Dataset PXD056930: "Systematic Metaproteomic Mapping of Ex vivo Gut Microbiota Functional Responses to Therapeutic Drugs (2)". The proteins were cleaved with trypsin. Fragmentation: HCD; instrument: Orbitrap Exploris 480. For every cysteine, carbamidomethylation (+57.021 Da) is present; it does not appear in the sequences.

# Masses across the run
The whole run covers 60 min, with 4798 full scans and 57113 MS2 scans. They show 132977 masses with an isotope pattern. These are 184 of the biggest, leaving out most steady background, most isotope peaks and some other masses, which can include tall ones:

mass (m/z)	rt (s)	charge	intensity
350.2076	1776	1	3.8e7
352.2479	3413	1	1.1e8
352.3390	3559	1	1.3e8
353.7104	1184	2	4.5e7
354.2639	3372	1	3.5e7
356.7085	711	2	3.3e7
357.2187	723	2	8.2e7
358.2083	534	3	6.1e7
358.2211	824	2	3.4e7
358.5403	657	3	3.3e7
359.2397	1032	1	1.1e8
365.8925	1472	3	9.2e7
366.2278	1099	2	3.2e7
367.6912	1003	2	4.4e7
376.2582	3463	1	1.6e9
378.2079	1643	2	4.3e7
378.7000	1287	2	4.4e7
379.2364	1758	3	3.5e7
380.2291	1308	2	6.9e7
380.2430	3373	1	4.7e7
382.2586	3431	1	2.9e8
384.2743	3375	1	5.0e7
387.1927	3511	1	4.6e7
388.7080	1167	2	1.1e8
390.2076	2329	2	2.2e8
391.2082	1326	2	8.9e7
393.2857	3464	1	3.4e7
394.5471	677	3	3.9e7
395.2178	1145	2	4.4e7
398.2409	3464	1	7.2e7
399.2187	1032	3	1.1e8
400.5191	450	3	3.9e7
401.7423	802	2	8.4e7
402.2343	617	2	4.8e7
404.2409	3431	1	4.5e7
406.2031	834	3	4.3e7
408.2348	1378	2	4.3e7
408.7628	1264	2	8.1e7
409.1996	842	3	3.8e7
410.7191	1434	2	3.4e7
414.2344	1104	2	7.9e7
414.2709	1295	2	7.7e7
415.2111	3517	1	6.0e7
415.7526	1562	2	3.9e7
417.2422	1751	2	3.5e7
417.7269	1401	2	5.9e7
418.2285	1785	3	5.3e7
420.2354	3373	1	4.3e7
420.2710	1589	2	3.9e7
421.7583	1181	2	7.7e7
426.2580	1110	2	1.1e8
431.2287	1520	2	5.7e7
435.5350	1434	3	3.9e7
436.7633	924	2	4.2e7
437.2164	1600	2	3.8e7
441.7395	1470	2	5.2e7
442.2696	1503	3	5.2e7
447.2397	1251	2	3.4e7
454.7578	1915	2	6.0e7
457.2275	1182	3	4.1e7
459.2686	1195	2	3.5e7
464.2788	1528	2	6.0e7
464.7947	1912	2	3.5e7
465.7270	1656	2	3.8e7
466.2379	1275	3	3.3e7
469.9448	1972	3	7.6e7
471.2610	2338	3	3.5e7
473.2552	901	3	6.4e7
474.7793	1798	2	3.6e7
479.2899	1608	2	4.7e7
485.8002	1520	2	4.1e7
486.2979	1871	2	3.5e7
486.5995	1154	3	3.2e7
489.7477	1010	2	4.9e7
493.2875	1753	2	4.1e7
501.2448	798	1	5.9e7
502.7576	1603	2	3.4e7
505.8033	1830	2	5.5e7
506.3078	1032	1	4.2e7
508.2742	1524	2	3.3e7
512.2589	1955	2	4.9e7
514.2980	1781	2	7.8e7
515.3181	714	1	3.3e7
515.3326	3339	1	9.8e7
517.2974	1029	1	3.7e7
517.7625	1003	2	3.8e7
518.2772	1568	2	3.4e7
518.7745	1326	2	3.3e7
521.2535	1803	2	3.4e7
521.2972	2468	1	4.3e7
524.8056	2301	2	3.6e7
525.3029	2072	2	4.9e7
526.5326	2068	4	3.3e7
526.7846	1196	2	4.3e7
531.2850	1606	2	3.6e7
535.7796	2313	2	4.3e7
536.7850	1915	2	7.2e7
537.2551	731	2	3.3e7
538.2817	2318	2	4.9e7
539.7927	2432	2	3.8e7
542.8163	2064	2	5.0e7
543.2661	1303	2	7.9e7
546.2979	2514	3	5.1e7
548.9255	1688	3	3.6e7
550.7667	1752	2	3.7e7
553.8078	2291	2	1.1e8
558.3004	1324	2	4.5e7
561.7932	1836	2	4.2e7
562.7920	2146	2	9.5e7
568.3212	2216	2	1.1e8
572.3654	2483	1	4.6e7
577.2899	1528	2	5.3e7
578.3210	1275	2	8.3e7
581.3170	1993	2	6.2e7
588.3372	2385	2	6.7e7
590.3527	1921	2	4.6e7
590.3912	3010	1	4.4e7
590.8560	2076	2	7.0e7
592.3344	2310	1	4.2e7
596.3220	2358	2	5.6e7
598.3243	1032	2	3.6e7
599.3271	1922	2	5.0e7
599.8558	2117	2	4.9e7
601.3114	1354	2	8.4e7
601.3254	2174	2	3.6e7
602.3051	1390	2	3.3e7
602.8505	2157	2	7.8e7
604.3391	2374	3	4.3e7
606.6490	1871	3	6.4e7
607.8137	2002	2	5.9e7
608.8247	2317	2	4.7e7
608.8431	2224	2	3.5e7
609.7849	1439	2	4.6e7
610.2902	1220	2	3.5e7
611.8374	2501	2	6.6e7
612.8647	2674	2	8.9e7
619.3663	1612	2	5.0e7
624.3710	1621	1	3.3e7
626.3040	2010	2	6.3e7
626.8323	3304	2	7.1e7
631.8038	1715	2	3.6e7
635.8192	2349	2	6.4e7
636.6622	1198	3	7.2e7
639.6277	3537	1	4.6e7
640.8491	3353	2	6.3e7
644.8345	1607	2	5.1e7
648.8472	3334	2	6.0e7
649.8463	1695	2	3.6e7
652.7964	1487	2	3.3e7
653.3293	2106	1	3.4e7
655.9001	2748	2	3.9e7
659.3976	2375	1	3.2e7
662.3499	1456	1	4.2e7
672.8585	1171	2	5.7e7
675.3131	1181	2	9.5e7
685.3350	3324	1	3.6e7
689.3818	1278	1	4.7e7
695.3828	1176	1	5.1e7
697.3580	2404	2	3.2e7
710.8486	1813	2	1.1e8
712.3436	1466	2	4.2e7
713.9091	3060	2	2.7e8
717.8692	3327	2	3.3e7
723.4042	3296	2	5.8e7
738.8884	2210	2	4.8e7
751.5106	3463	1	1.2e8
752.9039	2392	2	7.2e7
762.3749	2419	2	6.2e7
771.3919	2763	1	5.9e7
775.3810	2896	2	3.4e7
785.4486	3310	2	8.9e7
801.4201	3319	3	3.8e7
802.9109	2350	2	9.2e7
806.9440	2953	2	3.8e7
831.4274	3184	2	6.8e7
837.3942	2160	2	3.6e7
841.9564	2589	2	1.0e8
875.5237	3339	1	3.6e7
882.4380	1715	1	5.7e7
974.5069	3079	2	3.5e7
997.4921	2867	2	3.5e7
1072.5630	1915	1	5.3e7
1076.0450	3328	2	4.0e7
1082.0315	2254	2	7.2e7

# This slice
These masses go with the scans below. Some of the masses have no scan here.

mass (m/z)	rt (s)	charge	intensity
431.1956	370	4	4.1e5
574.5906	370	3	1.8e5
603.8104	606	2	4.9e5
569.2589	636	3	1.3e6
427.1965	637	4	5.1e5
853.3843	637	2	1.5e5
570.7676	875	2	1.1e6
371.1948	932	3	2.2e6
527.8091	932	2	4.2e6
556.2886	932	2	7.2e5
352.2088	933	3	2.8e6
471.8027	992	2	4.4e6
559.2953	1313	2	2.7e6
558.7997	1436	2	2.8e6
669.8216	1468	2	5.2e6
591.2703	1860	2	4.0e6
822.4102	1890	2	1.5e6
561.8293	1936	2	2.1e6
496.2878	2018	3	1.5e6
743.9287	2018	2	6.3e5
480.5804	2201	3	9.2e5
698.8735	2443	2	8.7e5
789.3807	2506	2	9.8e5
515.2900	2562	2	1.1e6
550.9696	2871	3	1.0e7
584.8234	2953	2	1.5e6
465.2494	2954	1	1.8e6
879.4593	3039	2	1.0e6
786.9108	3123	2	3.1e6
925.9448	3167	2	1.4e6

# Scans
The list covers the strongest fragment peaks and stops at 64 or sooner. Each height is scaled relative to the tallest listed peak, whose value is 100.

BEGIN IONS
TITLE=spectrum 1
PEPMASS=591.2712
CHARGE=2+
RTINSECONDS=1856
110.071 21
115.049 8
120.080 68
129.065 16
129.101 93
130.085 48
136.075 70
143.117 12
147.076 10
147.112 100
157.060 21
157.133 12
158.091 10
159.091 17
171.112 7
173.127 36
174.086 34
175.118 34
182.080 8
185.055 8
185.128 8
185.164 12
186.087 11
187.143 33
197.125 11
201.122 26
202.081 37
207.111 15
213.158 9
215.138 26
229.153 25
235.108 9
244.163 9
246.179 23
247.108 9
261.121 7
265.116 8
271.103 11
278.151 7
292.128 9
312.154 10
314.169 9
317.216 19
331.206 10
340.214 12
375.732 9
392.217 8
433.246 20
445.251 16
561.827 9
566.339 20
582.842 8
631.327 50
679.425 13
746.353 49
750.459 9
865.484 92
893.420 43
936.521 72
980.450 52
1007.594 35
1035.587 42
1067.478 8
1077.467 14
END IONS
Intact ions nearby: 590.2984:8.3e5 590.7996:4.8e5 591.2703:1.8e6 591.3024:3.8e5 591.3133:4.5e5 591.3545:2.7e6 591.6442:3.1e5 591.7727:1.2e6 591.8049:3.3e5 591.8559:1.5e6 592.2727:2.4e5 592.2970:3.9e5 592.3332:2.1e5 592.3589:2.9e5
Assignment: NSSFDWNGVR
Estimated probability: 99%
Explained peaks:
- 175.118: y1
- 331.206: y3
- 445.251: y4
- 631.327: y5
- 746.353: y6
- 893.420: y7
- 980.450: y8
- 1067.478: y9
- 202.081: b2
- 158.091: y1-NH3
- 185.055: b2-NH3
- 271.103: b3-H2O
- 174.086: a2
- 120.080: F immonium
- 159.091: W immonium

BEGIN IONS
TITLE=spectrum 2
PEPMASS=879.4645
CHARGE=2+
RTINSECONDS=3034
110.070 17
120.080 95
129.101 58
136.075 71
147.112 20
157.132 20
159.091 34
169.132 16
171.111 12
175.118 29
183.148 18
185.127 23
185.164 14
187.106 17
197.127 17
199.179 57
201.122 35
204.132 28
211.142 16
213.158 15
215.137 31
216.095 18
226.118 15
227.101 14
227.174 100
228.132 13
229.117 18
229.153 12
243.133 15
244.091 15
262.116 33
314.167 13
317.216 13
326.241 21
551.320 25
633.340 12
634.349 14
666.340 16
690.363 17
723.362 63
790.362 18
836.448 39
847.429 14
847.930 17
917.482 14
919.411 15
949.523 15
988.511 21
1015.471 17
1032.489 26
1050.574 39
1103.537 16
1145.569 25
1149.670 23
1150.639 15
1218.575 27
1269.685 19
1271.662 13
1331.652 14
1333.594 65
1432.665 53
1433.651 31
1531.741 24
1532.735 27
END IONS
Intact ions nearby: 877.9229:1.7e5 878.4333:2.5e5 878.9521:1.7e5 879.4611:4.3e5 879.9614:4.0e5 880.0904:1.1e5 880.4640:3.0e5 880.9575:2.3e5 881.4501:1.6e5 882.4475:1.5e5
Assignment: ILVVDDDANICELLR
Estimated probability: 99%
Explained peaks:
- 175.118: y1
- 690.363: y5
- 917.482: y7
- 988.511: y8
- 1103.537: y9
- 1218.575: y10
- 1333.594: y11
- 1432.665: y12
- 1531.741: y13
- 227.174: b2
- 326.241: b3
- 199.179: a2
- 314.167: internal-VVD
- 1532.735: y13+i

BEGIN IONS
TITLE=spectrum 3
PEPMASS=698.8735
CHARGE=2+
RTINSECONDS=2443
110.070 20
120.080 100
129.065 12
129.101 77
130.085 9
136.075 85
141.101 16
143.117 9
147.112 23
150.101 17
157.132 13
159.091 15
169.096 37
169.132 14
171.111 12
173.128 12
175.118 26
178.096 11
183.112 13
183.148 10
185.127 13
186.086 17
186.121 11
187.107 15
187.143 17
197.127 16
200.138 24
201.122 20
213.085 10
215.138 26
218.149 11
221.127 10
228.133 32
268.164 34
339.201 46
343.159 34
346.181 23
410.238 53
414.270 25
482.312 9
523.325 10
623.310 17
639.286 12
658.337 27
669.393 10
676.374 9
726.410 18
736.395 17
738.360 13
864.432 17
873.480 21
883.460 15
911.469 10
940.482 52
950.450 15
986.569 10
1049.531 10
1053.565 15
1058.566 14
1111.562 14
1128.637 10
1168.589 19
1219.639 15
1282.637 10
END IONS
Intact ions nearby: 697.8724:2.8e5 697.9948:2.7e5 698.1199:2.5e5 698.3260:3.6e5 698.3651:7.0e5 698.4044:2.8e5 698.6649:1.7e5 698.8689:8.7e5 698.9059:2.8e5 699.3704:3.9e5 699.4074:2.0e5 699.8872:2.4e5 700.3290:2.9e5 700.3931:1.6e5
Assignment: INDLGFISTPYR isolated at M+1
Estimated probability: 99%
Explained peaks:
- 175.118: y1
- 623.310: y5
- 736.395: y6
- 883.460: y7
- 940.482: y8
- 1053.565: y9
- 1168.589: y10
- 1282.637: y11
- 228.133: b2
- 343.159: b3
- 200.138: a2
- 120.080: F immonium
- 136.075: Y immonium

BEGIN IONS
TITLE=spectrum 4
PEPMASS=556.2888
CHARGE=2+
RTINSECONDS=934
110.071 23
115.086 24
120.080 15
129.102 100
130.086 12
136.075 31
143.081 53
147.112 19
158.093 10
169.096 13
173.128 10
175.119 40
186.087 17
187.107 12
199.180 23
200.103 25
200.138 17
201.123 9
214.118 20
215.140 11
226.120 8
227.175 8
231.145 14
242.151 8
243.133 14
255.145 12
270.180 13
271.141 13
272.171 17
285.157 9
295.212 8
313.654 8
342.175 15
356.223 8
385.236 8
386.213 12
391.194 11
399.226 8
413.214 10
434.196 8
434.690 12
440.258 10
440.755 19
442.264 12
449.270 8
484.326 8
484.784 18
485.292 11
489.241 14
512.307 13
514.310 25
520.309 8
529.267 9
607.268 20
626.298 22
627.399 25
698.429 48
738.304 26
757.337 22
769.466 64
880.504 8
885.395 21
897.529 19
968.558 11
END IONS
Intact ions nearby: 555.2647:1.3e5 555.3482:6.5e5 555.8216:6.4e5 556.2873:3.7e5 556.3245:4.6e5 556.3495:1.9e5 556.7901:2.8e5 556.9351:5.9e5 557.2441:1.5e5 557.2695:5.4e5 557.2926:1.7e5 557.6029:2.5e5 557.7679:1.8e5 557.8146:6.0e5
Assignment: LLQMHANER
Estimated probability: 85%
Alternatives: another sequence or form (confidence 15%)
Explained peaks:
- 175.119: y1
- 489.241: y4
- 626.298: y5
- 313.654: y5^2
- 757.337: y6
- 885.395: y7
- 227.175: b2
- 158.093: y1-NH3
- 434.196: y7-H2O^2
- 434.690: y7-NH3^2
- 199.180: a2
- 110.071: H immonium

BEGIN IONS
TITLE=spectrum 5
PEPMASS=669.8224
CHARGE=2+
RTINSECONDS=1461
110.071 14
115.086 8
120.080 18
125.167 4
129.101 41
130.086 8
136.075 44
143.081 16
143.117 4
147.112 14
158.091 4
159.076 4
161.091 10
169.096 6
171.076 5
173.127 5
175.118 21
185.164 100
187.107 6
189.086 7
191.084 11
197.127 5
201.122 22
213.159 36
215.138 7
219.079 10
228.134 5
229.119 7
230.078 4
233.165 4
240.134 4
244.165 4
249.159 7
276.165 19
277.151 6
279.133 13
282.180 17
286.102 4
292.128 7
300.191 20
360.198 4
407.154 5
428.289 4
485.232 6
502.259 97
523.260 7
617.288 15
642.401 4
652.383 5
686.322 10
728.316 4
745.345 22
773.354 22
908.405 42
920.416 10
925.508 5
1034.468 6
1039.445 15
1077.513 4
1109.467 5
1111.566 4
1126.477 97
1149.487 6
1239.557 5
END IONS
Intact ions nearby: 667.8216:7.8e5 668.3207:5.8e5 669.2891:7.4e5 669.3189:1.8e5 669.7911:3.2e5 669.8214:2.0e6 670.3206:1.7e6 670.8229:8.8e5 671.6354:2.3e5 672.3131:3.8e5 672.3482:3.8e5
Assignment: VISMYQDPETR
Estimated probability: 99%
Explained peaks:
- 175.118: y1
- 276.165: y2
- 502.259: y4
- 617.288: y5
- 745.345: y6
- 908.405: y7
- 1039.445: y8
- 1126.477: y9
- 1239.557: y10
- 213.159: b2
- 300.191: b3
- 158.091: y1-NH3
- 485.232: y4-NH3
- 728.316: y6-NH3
- 282.180: b3-H2O
- 185.164: a2
- 173.127: internal-IS-CO
- 191.084: internal-SM-CO
- 201.122: internal-IS
- 219.079: internal-SM
- 292.128: internal-YQ
- 407.154: internal-YQD
- 136.075: Y immonium

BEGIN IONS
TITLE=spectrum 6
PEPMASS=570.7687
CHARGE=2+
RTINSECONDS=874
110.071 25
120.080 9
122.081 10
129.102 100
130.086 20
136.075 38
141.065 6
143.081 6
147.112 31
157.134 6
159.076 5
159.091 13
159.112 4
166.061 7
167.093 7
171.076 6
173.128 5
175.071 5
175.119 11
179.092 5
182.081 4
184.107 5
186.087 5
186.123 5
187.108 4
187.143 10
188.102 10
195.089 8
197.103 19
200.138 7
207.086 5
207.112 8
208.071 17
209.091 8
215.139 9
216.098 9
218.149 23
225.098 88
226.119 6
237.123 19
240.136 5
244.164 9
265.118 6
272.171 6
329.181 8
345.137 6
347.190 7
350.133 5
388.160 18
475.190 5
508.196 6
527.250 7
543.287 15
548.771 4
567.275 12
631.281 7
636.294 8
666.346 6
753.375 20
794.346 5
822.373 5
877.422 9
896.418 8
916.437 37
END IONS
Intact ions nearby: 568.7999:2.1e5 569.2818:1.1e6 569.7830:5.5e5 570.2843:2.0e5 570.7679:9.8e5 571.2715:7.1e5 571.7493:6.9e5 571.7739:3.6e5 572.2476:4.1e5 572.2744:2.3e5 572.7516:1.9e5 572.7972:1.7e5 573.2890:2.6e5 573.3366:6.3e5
Assignment: SHYSVGYEAK
Estimated probability: 99%
Explained peaks:
- 147.112: y1
- 218.149: y2
- 347.190: y3
- 567.275: y5
- 666.346: y6
- 753.375: y7
- 916.437: y8
- 527.250: y9^2
- 225.098: b2
- 388.160: b3
- 475.190: b4
- 631.281: b6
- 794.346: b7
- 129.102: y1-H2O
- 130.086: y1-NH3
- 200.138: y2-H2O
- 329.181: y3-H2O
- 207.086: b2-H2O
- 197.103: a2
- 159.112: internal-SV-CO
- 187.108: internal-SV
- 350.133: internal-GYE
- 110.071: H immonium
- 136.075: Y immonium

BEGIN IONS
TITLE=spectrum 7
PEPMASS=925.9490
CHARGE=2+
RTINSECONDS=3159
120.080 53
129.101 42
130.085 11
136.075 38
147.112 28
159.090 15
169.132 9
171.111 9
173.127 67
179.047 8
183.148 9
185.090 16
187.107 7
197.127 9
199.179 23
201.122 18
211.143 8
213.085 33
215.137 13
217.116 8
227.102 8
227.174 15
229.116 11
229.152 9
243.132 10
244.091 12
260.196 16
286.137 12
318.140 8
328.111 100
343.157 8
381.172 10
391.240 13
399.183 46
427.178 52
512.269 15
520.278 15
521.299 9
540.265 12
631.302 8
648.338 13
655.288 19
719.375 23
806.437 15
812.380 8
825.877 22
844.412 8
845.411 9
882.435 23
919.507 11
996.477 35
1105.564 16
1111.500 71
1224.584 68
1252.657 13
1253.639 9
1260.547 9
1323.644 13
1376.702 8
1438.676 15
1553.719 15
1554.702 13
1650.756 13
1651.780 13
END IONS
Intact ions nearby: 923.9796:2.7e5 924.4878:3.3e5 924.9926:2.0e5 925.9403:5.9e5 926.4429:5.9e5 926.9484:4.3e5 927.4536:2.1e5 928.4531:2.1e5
Assignment: SVPEDVLDNYAQEMLK
Estimated probability: 99%
Explained peaks:
- 147.112: y1
- 260.196: y2
- 391.240: y3
- 520.278: y4
- 648.338: y5
- 719.375: y6
- 882.435: y7
- 996.477: y8
- 1111.500: y9
- 1224.584: y10
- 1323.644: y11
- 1438.676: y12
- 187.107: b2
- 129.101: y1-H2O
- 130.085: y1-NH3
- 631.302: y5-NH3
- 343.157: internal-LDN
- 136.075: Y immonium

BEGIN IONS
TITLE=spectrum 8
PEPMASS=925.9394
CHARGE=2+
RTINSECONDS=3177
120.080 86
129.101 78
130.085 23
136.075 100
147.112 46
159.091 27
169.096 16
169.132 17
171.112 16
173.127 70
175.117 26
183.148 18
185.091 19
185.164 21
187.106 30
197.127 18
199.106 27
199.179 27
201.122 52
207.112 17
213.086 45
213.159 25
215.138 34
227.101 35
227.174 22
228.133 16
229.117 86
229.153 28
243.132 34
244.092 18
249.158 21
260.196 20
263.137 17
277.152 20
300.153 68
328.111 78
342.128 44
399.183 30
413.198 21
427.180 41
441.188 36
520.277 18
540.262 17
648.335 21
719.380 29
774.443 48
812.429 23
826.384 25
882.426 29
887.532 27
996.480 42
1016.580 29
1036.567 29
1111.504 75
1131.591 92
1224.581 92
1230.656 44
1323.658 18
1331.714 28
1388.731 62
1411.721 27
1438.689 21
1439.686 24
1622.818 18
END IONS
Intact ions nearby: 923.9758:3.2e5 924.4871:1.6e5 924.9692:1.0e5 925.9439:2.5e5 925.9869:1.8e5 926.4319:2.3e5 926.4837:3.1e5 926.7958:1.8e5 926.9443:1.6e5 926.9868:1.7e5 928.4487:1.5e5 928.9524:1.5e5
The same precursor as scan 7 and at about the same time. The peaks in common include that scan's y5, y6, y7, y8, y9, y10, y11 and y12.
Assignment: SVPEDVLDNYAQEMLK
Estimated probability: 99%
Explained peaks:
- 147.112: y1
- 260.196: y2
- 520.277: y4
- 648.335: y5
- 719.380: y6
- 882.426: y7
- 996.480: y8
- 1111.504: y9
- 1224.581: y10
- 1323.658: y11
- 1438.689: y12
- 187.106: b2
- 413.198: b4
- 129.101: y1-H2O
- 130.085: y1-NH3
- 169.096: b2-H2O
- 342.128: internal-PED
- 136.075: Y immonium
- 1439.686: y12+i

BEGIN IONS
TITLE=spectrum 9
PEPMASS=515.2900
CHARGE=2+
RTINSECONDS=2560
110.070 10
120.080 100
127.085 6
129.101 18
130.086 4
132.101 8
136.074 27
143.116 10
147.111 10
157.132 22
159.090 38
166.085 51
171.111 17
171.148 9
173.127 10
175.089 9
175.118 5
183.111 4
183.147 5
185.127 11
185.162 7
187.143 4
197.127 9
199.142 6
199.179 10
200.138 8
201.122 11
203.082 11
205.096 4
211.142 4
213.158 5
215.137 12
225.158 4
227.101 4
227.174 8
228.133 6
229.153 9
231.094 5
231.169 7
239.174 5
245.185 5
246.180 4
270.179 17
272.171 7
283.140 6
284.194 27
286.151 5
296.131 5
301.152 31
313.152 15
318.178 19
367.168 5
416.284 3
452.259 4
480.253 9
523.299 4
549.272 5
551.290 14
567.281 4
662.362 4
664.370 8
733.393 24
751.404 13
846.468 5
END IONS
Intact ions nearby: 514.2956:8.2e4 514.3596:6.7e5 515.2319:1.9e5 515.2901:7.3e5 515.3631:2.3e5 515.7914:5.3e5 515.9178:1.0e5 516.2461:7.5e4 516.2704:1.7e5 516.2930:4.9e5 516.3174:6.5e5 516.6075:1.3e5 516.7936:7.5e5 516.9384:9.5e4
Assignment: ALASHALSIF
Estimated probability: 99%
Explained peaks:
- 166.085: y1
- 185.127: b2
- 480.253: b5
- 551.290: b6
- 664.370: b7
- 751.404: b8
- 733.393: b8-H2O
- 157.132: a2
- 452.259: a5
- 296.131: internal-ASH
- 367.168: internal-ASHA
- 110.070: H immonium
- 120.080: F immonium

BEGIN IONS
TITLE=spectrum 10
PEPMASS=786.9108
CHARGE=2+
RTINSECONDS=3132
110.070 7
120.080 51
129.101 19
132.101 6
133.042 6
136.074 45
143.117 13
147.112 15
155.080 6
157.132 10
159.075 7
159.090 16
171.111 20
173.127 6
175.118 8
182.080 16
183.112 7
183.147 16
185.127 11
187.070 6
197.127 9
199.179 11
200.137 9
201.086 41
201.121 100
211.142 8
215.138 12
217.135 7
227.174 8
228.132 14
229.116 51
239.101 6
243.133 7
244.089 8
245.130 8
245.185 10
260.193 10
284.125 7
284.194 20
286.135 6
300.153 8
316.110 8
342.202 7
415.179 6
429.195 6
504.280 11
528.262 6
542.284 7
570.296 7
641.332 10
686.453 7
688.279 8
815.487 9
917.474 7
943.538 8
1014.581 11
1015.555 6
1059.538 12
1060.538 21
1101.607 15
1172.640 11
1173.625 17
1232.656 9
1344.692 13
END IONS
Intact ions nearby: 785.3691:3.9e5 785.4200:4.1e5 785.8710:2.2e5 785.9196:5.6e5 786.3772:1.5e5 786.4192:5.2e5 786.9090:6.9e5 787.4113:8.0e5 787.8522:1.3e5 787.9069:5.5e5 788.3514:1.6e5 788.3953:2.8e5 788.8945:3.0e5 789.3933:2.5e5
Assignment: DIGDASAQELAEILK
Estimated probability: 99%
Explained peaks:
- 147.112: y1
- 260.193: y2
- 815.487: y7
- 943.538: y8
- 1014.581: y9
- 1101.607: y10
- 1172.640: y11
- 1344.692: y13
- 229.116: b2
- 286.135: b3
- 129.101: y1-H2O
- 201.121: a2
- 244.089: internal-GDA

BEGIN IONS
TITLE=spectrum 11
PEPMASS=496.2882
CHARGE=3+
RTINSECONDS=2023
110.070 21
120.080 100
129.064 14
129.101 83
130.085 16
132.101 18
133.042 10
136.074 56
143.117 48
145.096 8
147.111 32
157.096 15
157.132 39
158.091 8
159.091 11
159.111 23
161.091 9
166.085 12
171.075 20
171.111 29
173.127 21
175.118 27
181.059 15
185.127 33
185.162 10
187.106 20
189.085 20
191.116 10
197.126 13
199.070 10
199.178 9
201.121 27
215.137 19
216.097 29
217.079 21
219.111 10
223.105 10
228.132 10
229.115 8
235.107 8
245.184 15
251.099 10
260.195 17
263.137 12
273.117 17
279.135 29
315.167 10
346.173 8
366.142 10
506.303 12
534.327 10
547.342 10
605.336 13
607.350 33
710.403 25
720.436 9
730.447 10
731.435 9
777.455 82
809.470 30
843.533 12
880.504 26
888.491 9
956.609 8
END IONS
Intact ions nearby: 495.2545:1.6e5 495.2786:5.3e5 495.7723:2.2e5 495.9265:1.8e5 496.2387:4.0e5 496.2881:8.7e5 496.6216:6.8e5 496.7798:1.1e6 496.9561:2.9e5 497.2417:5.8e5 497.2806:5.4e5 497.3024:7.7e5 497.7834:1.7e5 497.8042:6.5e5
Assignment: TDSVQILNKVELK
Estimated probability: 90%
Explained peaks:
- 147.111: y1
- 260.195: y2
- 730.447: y6
- 843.533: y7
- 956.609: y8
- 217.079: b2
- 129.101: y1-H2O
- 130.085: y1-NH3
- 534.327: y9-NH3^2
- 199.070: b2-H2O
- 605.336: b11-H2O^2
- 189.085: a2

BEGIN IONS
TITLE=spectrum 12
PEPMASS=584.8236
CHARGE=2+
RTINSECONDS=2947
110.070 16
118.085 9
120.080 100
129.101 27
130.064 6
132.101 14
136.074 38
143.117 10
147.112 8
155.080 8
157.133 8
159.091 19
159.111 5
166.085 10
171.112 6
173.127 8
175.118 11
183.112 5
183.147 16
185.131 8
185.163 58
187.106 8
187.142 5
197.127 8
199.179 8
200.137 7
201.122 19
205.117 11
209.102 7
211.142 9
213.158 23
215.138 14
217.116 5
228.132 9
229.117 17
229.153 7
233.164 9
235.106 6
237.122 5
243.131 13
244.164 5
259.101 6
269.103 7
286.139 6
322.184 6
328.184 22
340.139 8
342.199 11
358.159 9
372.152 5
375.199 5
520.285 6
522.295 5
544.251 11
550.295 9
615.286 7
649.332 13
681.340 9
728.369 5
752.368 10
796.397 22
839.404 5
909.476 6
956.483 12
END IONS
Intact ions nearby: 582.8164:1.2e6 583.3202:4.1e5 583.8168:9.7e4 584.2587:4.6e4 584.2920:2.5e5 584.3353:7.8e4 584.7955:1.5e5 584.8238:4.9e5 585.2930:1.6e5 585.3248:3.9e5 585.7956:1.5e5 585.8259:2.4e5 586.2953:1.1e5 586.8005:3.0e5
Assignment: VLDLIAHMASV
Estimated probability: 99%
Explained peaks:
- 118.085: y1
- 205.117: y2
- 544.251: y5
- 615.286: y6
- 728.369: y7
- 956.483: y9
- 213.158: b2
- 328.184: b3
- 187.106: y2-H2O
- 185.163: a2
- 322.184: internal-IAH
- 340.139: internal-AHM
- 342.199: internal-LDL
- 110.070: H immonium

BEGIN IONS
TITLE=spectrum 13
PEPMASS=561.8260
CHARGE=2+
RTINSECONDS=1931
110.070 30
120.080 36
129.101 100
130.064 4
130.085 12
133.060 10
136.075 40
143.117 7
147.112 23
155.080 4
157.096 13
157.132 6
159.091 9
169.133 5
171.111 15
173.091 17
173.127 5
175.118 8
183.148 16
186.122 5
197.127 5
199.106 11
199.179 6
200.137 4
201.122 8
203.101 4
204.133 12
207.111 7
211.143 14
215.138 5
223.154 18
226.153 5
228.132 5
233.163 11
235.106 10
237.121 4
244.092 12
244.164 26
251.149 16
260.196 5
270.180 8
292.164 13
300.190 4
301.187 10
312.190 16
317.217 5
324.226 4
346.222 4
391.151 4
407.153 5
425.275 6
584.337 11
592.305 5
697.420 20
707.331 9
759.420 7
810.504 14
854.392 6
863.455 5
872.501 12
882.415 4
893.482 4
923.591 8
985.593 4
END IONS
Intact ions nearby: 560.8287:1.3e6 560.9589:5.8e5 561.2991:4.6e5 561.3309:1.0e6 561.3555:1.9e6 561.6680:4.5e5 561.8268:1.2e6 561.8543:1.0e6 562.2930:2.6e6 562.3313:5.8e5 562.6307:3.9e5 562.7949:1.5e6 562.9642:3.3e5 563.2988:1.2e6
Assignment: HLIGIEEALK
Estimated probability: 80%
Alternatives: another sequence or form (confidence 20%)
Explained peaks:
- 147.112: y1
- 260.196: y2
- 759.420: y7
- 872.501: y8
- 985.593: y9
- 251.149: b2
- 863.455: b8
- 129.101: y1-H2O
- 130.085: y1-NH3
- 346.222: b3-H2O
- 223.154: a2
- 110.070: H immonium

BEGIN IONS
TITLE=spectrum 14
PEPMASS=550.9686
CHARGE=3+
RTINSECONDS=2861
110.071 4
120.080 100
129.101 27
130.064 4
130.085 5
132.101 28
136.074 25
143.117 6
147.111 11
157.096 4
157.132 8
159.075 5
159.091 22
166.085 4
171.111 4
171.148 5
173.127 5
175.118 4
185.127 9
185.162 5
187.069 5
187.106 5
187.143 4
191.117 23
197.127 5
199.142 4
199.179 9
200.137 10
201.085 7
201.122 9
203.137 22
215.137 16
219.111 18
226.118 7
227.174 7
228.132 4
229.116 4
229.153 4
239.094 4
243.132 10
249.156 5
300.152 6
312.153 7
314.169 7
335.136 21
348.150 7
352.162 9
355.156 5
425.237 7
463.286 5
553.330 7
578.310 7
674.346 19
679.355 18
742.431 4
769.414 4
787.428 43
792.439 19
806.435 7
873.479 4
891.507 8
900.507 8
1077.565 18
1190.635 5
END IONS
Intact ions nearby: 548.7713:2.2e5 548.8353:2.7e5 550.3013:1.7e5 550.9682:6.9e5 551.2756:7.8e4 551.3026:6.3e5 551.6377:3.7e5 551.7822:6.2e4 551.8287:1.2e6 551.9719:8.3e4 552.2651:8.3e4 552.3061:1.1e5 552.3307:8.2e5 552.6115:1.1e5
Assignment: unidentified

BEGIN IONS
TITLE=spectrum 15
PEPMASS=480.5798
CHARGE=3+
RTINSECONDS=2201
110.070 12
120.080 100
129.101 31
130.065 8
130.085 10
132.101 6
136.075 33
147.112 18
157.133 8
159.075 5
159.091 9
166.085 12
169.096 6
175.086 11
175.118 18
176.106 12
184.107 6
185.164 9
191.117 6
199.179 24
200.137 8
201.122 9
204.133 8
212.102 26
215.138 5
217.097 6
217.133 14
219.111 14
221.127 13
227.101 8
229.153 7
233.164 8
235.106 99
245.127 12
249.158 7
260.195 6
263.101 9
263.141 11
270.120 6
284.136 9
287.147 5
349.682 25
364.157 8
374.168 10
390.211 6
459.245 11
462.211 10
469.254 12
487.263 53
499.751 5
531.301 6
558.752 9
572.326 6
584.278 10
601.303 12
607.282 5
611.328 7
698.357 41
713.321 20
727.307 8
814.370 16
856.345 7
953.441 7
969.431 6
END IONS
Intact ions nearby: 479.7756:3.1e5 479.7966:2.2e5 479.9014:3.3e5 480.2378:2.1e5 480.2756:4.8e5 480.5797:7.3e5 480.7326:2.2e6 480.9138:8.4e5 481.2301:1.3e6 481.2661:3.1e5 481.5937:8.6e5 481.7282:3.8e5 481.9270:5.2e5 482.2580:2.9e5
Assignment: LIPFLEHDDANR
Estimated probability: 90%
Explained peaks:
- 175.118: y1
- 727.307: y6
- 364.157: y6^2
- 856.345: y7
- 969.431: y8
- 558.752: y9^2
- 607.282: y10^2
- 199.179: a2
- 110.070: H immonium
- 120.080: F immonium

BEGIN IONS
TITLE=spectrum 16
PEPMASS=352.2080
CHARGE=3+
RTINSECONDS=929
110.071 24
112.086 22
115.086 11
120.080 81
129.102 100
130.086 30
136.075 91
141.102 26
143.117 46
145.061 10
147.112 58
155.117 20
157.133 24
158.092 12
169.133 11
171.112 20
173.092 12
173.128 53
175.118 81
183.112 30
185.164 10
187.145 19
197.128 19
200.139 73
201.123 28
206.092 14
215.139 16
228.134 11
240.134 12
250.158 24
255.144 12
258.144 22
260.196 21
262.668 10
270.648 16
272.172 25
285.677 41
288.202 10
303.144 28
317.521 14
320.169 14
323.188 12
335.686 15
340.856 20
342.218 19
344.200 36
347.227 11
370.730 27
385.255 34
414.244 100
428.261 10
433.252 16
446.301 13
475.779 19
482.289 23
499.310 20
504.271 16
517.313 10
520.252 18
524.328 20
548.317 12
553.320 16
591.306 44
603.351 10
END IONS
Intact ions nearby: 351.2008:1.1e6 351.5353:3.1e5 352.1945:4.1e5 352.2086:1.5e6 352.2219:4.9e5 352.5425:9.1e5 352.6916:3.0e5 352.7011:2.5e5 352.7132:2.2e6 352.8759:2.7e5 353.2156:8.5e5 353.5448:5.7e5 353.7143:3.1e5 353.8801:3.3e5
Assignment: NLSGIAPARR
Estimated probability: 99%
Explained peaks:
- 175.118: y1
- 499.310: y4
- 250.158: y4^2
- 285.677: y5^2
- 342.218: y6^2
- 370.730: y7^2
- 414.244: y8^2
- 228.134: b2
- 158.092: y1-NH3
- 553.320: y5-NH3
- 200.139: a2
- 240.134: internal-APA
- 258.144: internal-LSG
- 112.086: R-NH3 immonium

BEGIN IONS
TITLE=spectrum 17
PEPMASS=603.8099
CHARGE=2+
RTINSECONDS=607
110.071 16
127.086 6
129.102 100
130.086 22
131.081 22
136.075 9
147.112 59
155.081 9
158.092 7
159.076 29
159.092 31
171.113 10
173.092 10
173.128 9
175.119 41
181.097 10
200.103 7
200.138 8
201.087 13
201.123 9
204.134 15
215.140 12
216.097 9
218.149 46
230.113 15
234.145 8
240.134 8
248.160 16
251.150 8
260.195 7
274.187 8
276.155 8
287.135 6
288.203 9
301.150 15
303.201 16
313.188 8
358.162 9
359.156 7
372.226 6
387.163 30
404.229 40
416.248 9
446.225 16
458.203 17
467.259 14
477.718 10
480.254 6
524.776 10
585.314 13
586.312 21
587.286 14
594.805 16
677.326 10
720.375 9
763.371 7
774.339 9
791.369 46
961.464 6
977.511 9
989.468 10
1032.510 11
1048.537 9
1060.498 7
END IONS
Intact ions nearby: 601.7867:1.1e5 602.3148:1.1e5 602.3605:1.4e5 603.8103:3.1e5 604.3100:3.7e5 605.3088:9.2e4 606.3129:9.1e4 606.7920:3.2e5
Assignment: SAAEKTEELTK
Estimated probability: 75%
Alternatives: another sequence or form (confidence 25%)
Explained peaks:
- 147.112: y1
- 248.160: y2
- 720.375: y6
- 977.511: y8
- 524.776: y9^2
- 159.076: b2
- 230.113: b3
- 359.156: b4
- 129.102: y1-H2O
- 130.086: y1-NH3
- 480.254: y8-H2O^2
- 131.081: a2
- 594.805: precursor-H2O^2

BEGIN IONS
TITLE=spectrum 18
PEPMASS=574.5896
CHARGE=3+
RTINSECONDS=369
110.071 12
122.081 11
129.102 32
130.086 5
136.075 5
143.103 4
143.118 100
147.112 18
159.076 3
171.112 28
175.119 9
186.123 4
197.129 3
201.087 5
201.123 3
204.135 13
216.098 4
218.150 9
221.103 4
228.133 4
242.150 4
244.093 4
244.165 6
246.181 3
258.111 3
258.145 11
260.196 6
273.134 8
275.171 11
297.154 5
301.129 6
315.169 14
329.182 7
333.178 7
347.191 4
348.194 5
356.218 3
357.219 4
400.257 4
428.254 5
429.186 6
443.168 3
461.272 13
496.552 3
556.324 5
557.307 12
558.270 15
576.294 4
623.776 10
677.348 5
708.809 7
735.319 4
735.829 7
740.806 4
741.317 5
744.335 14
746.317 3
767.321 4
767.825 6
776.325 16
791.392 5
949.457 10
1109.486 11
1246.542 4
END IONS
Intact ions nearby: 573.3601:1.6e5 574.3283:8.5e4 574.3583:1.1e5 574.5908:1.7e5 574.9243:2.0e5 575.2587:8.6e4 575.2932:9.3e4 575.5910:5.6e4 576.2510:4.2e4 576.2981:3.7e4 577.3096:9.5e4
Assignment: GIASM[+15.9949]HCSANTDKEGK
Estimated probability: 99%
Explained peaks:
- 147.112: y1
- 204.135: y2
- 333.178: y3
- 461.272: y4
- 576.294: y5
- 677.348: y6
- 791.392: y7
- 949.457: y9
- 1109.486: y10
- 1246.542: y11
- 623.776: y11^2
- 740.806: y13^2
- 776.325: y14^2
- 171.112: b2
- 242.150: b3
- 329.182: b4
- 129.102: y1-H2O
- 130.086: y1-NH3
- 186.123: y2-H2O
- 315.169: y3-H2O
- 708.809: y13-CH4SO^2
- 744.335: y14-CH4SO^2
- 767.321: y14-H2O^2
- 767.825: y14-NH3^2
- 143.118: a2
- 159.076: internal-AS
- 216.098: internal-NT
- 258.145: internal-KE
- 443.168: internal-ASM[+15.9949]H
- 110.071: H immonium

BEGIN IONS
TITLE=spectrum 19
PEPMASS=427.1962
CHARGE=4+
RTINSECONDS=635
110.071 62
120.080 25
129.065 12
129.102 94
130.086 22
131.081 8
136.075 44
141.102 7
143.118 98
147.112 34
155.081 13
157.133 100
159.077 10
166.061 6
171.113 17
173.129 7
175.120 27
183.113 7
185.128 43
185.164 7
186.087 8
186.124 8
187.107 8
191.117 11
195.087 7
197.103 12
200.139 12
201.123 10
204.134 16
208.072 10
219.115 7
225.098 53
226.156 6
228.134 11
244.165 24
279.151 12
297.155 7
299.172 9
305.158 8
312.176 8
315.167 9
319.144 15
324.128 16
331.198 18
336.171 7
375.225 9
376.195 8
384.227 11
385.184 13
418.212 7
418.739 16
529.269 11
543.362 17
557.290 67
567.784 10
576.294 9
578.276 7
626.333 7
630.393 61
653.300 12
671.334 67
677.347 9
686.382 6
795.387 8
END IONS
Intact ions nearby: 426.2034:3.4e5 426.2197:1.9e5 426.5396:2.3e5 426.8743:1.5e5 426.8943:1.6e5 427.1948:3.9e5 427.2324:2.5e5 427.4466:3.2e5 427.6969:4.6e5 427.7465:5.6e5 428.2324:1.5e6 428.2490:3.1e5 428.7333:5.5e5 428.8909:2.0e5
Against scan 18, the neutral mass is about 15.99 Da lighter. The peaks in common include scan 18's b2, y1, y2, y5 and y6.
Assignment: GIASMHCSANTDKEGK
Estimated probability: 90%
Explained peaks:
- 147.112: y1
- 204.134: y2
- 576.294: y5
- 677.347: y6
- 171.113: b2
- 129.102: y1-H2O
- 130.086: y1-NH3
- 186.124: y2-H2O
- 187.107: y2-NH3
- 315.167: y3-H2O
- 143.118: a2
- 110.071: H immonium

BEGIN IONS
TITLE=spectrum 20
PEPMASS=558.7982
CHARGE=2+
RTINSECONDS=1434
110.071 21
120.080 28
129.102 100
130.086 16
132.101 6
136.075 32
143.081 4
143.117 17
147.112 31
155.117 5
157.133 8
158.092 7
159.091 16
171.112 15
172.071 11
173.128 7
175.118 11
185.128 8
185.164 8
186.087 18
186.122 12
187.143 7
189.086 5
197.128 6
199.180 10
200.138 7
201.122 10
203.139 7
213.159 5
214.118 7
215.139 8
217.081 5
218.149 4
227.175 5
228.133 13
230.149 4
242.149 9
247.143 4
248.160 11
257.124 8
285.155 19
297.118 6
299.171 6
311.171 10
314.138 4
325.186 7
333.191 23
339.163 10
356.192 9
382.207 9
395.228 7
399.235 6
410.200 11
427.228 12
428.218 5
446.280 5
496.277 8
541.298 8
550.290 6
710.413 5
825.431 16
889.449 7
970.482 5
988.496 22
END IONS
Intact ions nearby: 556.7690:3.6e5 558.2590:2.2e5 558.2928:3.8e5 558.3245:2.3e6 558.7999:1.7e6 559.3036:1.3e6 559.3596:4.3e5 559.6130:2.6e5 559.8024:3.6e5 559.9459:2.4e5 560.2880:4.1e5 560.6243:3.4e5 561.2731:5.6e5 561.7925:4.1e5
Assignment: KYDTLTFTK
Estimated probability: 99%
Explained peaks:
- 147.112: y1
- 248.160: y2
- 395.228: y3
- 496.277: y4
- 710.413: y6
- 825.431: y7
- 988.496: y8
- 311.171: b5^2
- 970.482: b8
- 129.102: y1-H2O
- 130.086: y1-NH3
- 230.149: y2-H2O
- 550.290: precursor-NH3^2
- 120.080: F immonium
- 136.075: Y immonium

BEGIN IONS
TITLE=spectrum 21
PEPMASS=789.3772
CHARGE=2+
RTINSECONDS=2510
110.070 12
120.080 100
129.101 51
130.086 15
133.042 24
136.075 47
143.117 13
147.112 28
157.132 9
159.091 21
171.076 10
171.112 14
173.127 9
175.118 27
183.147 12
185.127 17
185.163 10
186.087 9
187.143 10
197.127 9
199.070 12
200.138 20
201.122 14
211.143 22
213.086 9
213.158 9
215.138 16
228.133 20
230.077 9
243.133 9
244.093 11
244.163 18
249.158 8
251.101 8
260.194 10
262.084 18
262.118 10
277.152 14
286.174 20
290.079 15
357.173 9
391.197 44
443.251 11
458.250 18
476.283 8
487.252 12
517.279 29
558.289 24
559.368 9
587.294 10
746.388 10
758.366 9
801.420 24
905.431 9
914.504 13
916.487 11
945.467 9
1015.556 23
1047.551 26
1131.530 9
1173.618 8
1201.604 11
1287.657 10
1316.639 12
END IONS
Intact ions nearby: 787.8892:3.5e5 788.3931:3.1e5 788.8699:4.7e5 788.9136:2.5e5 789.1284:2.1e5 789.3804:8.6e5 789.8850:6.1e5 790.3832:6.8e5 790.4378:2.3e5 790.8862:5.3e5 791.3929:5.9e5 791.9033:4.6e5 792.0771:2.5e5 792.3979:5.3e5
Assignment: FNDGETITIEPWR
Estimated probability: 90%
Explained peaks:
- 175.118: y1
- 458.250: y3
- 587.294: y4
- 801.420: y6
- 914.504: y7
- 1015.556: y8
- 1201.604: y10
- 1316.639: y11
- 262.118: b2
- 120.080: F immonium
- 159.091: W immonium

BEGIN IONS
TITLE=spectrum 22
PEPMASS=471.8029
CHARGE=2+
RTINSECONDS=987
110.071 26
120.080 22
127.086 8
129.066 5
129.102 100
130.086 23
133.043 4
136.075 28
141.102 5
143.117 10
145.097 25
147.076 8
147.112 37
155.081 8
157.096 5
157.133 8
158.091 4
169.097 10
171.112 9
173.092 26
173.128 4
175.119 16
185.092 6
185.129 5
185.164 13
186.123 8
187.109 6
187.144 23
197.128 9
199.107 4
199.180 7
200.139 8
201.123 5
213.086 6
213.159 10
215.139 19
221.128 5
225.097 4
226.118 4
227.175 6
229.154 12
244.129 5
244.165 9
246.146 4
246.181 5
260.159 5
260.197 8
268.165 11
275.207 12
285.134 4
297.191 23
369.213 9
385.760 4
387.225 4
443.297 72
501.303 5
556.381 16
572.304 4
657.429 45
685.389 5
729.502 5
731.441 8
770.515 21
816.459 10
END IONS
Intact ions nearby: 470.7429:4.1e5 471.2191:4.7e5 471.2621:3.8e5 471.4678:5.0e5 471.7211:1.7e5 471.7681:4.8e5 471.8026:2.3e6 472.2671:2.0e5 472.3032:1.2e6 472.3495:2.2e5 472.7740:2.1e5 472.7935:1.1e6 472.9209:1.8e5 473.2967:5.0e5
Assignment: ATITIPAKK
Estimated probability: 95%
Explained peaks:
- 147.112: y1
- 275.207: y2
- 443.297: y4
- 556.381: y5
- 657.429: y6
- 770.515: y7
- 385.760: y7^2
- 173.092: b2
- 387.225: b4
- 129.102: y1-H2O
- 130.086: y1-NH3
- 155.081: b2-H2O
- 268.165: b3-H2O
- 369.213: b4-H2O
- 145.097: a2
- 297.191: internal-PAK

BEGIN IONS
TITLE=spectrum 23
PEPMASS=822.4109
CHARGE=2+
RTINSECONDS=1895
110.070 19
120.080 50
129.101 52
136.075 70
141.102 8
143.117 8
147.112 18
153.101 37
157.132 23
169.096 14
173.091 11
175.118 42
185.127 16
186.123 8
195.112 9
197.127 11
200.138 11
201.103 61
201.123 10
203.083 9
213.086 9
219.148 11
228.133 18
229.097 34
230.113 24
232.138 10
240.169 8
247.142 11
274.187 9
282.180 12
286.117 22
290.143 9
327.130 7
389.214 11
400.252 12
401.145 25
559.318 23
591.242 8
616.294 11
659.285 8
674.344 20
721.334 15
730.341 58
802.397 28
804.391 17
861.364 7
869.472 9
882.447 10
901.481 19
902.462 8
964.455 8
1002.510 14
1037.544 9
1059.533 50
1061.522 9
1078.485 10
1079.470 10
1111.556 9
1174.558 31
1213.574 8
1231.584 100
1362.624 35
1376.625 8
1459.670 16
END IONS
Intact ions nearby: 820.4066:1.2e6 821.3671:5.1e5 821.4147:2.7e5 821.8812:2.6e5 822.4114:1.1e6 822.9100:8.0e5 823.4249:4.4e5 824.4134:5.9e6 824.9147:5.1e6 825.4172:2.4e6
Assignment: ALPMGN[+0.9840]GTVQDAVVDR
Estimated probability: 99%
Explained peaks:
- 175.118: y1
- 290.143: y2
- 389.214: y3
- 559.318: y5
- 674.344: y6
- 802.397: y7
- 901.481: y8
- 1002.510: y9
- 1059.533: y10
- 1174.558: y11
- 1231.584: y12
- 616.294: y12^2
- 1362.624: y13
- 1459.670: y14
- 730.341: y14^2
- 185.127: b2
- 282.180: b3
- 1213.574: y12-H2O
- 721.334: y14-H2O^2
- 157.132: a2
- 200.138: internal-VQ-CO
- 201.103: internal-PM-CO
- 201.123: internal-TV
- 228.133: internal-VQ
- 229.097: internal-PM
- 401.145: internal-PMGN[+0.9840]

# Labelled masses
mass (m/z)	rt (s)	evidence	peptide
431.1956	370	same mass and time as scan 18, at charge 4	GIASM[+15.9949]HCSANTDKEGK
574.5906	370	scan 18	GIASM[+15.9949]HCSANTDKEGK
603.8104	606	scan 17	SAAEKTEELTK (uncertain)
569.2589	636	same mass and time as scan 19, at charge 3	GIASMHCSANTDKEGK
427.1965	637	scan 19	GIASMHCSANTDKEGK
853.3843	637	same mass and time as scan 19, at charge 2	GIASMHCSANTDKEGK
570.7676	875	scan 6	SHYSVGYEAK
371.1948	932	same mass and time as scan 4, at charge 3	LLQMHANER
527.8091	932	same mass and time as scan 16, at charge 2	NLSGIAPARR
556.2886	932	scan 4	LLQMHANER
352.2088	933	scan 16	NLSGIAPARR
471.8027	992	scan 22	ATITIPAKK
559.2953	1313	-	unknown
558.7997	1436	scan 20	KYDTLTFTK
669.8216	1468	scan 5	VISMYQDPETR
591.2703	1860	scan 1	NSSFDWNGVR
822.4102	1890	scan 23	ALPMGN[+0.9840]GTVQDAVVDR
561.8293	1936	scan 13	HLIGIEEALK (uncertain)
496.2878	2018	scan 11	TDSVQILNKVELK
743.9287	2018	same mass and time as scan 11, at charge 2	TDSVQILNKVELK
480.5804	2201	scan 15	LIPFLEHDDANR
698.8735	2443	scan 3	INDLGFISTPYR isolated at M+1
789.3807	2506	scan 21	FNDGETITIEPWR
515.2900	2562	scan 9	ALASHALSIF
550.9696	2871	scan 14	unknown
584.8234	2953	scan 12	VLDLIAHMASV
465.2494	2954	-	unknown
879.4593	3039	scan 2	ILVVDDDANICELLR
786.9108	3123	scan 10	DIGDASAQELAEILK
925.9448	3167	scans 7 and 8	SVPEDVLDNYAQEMLK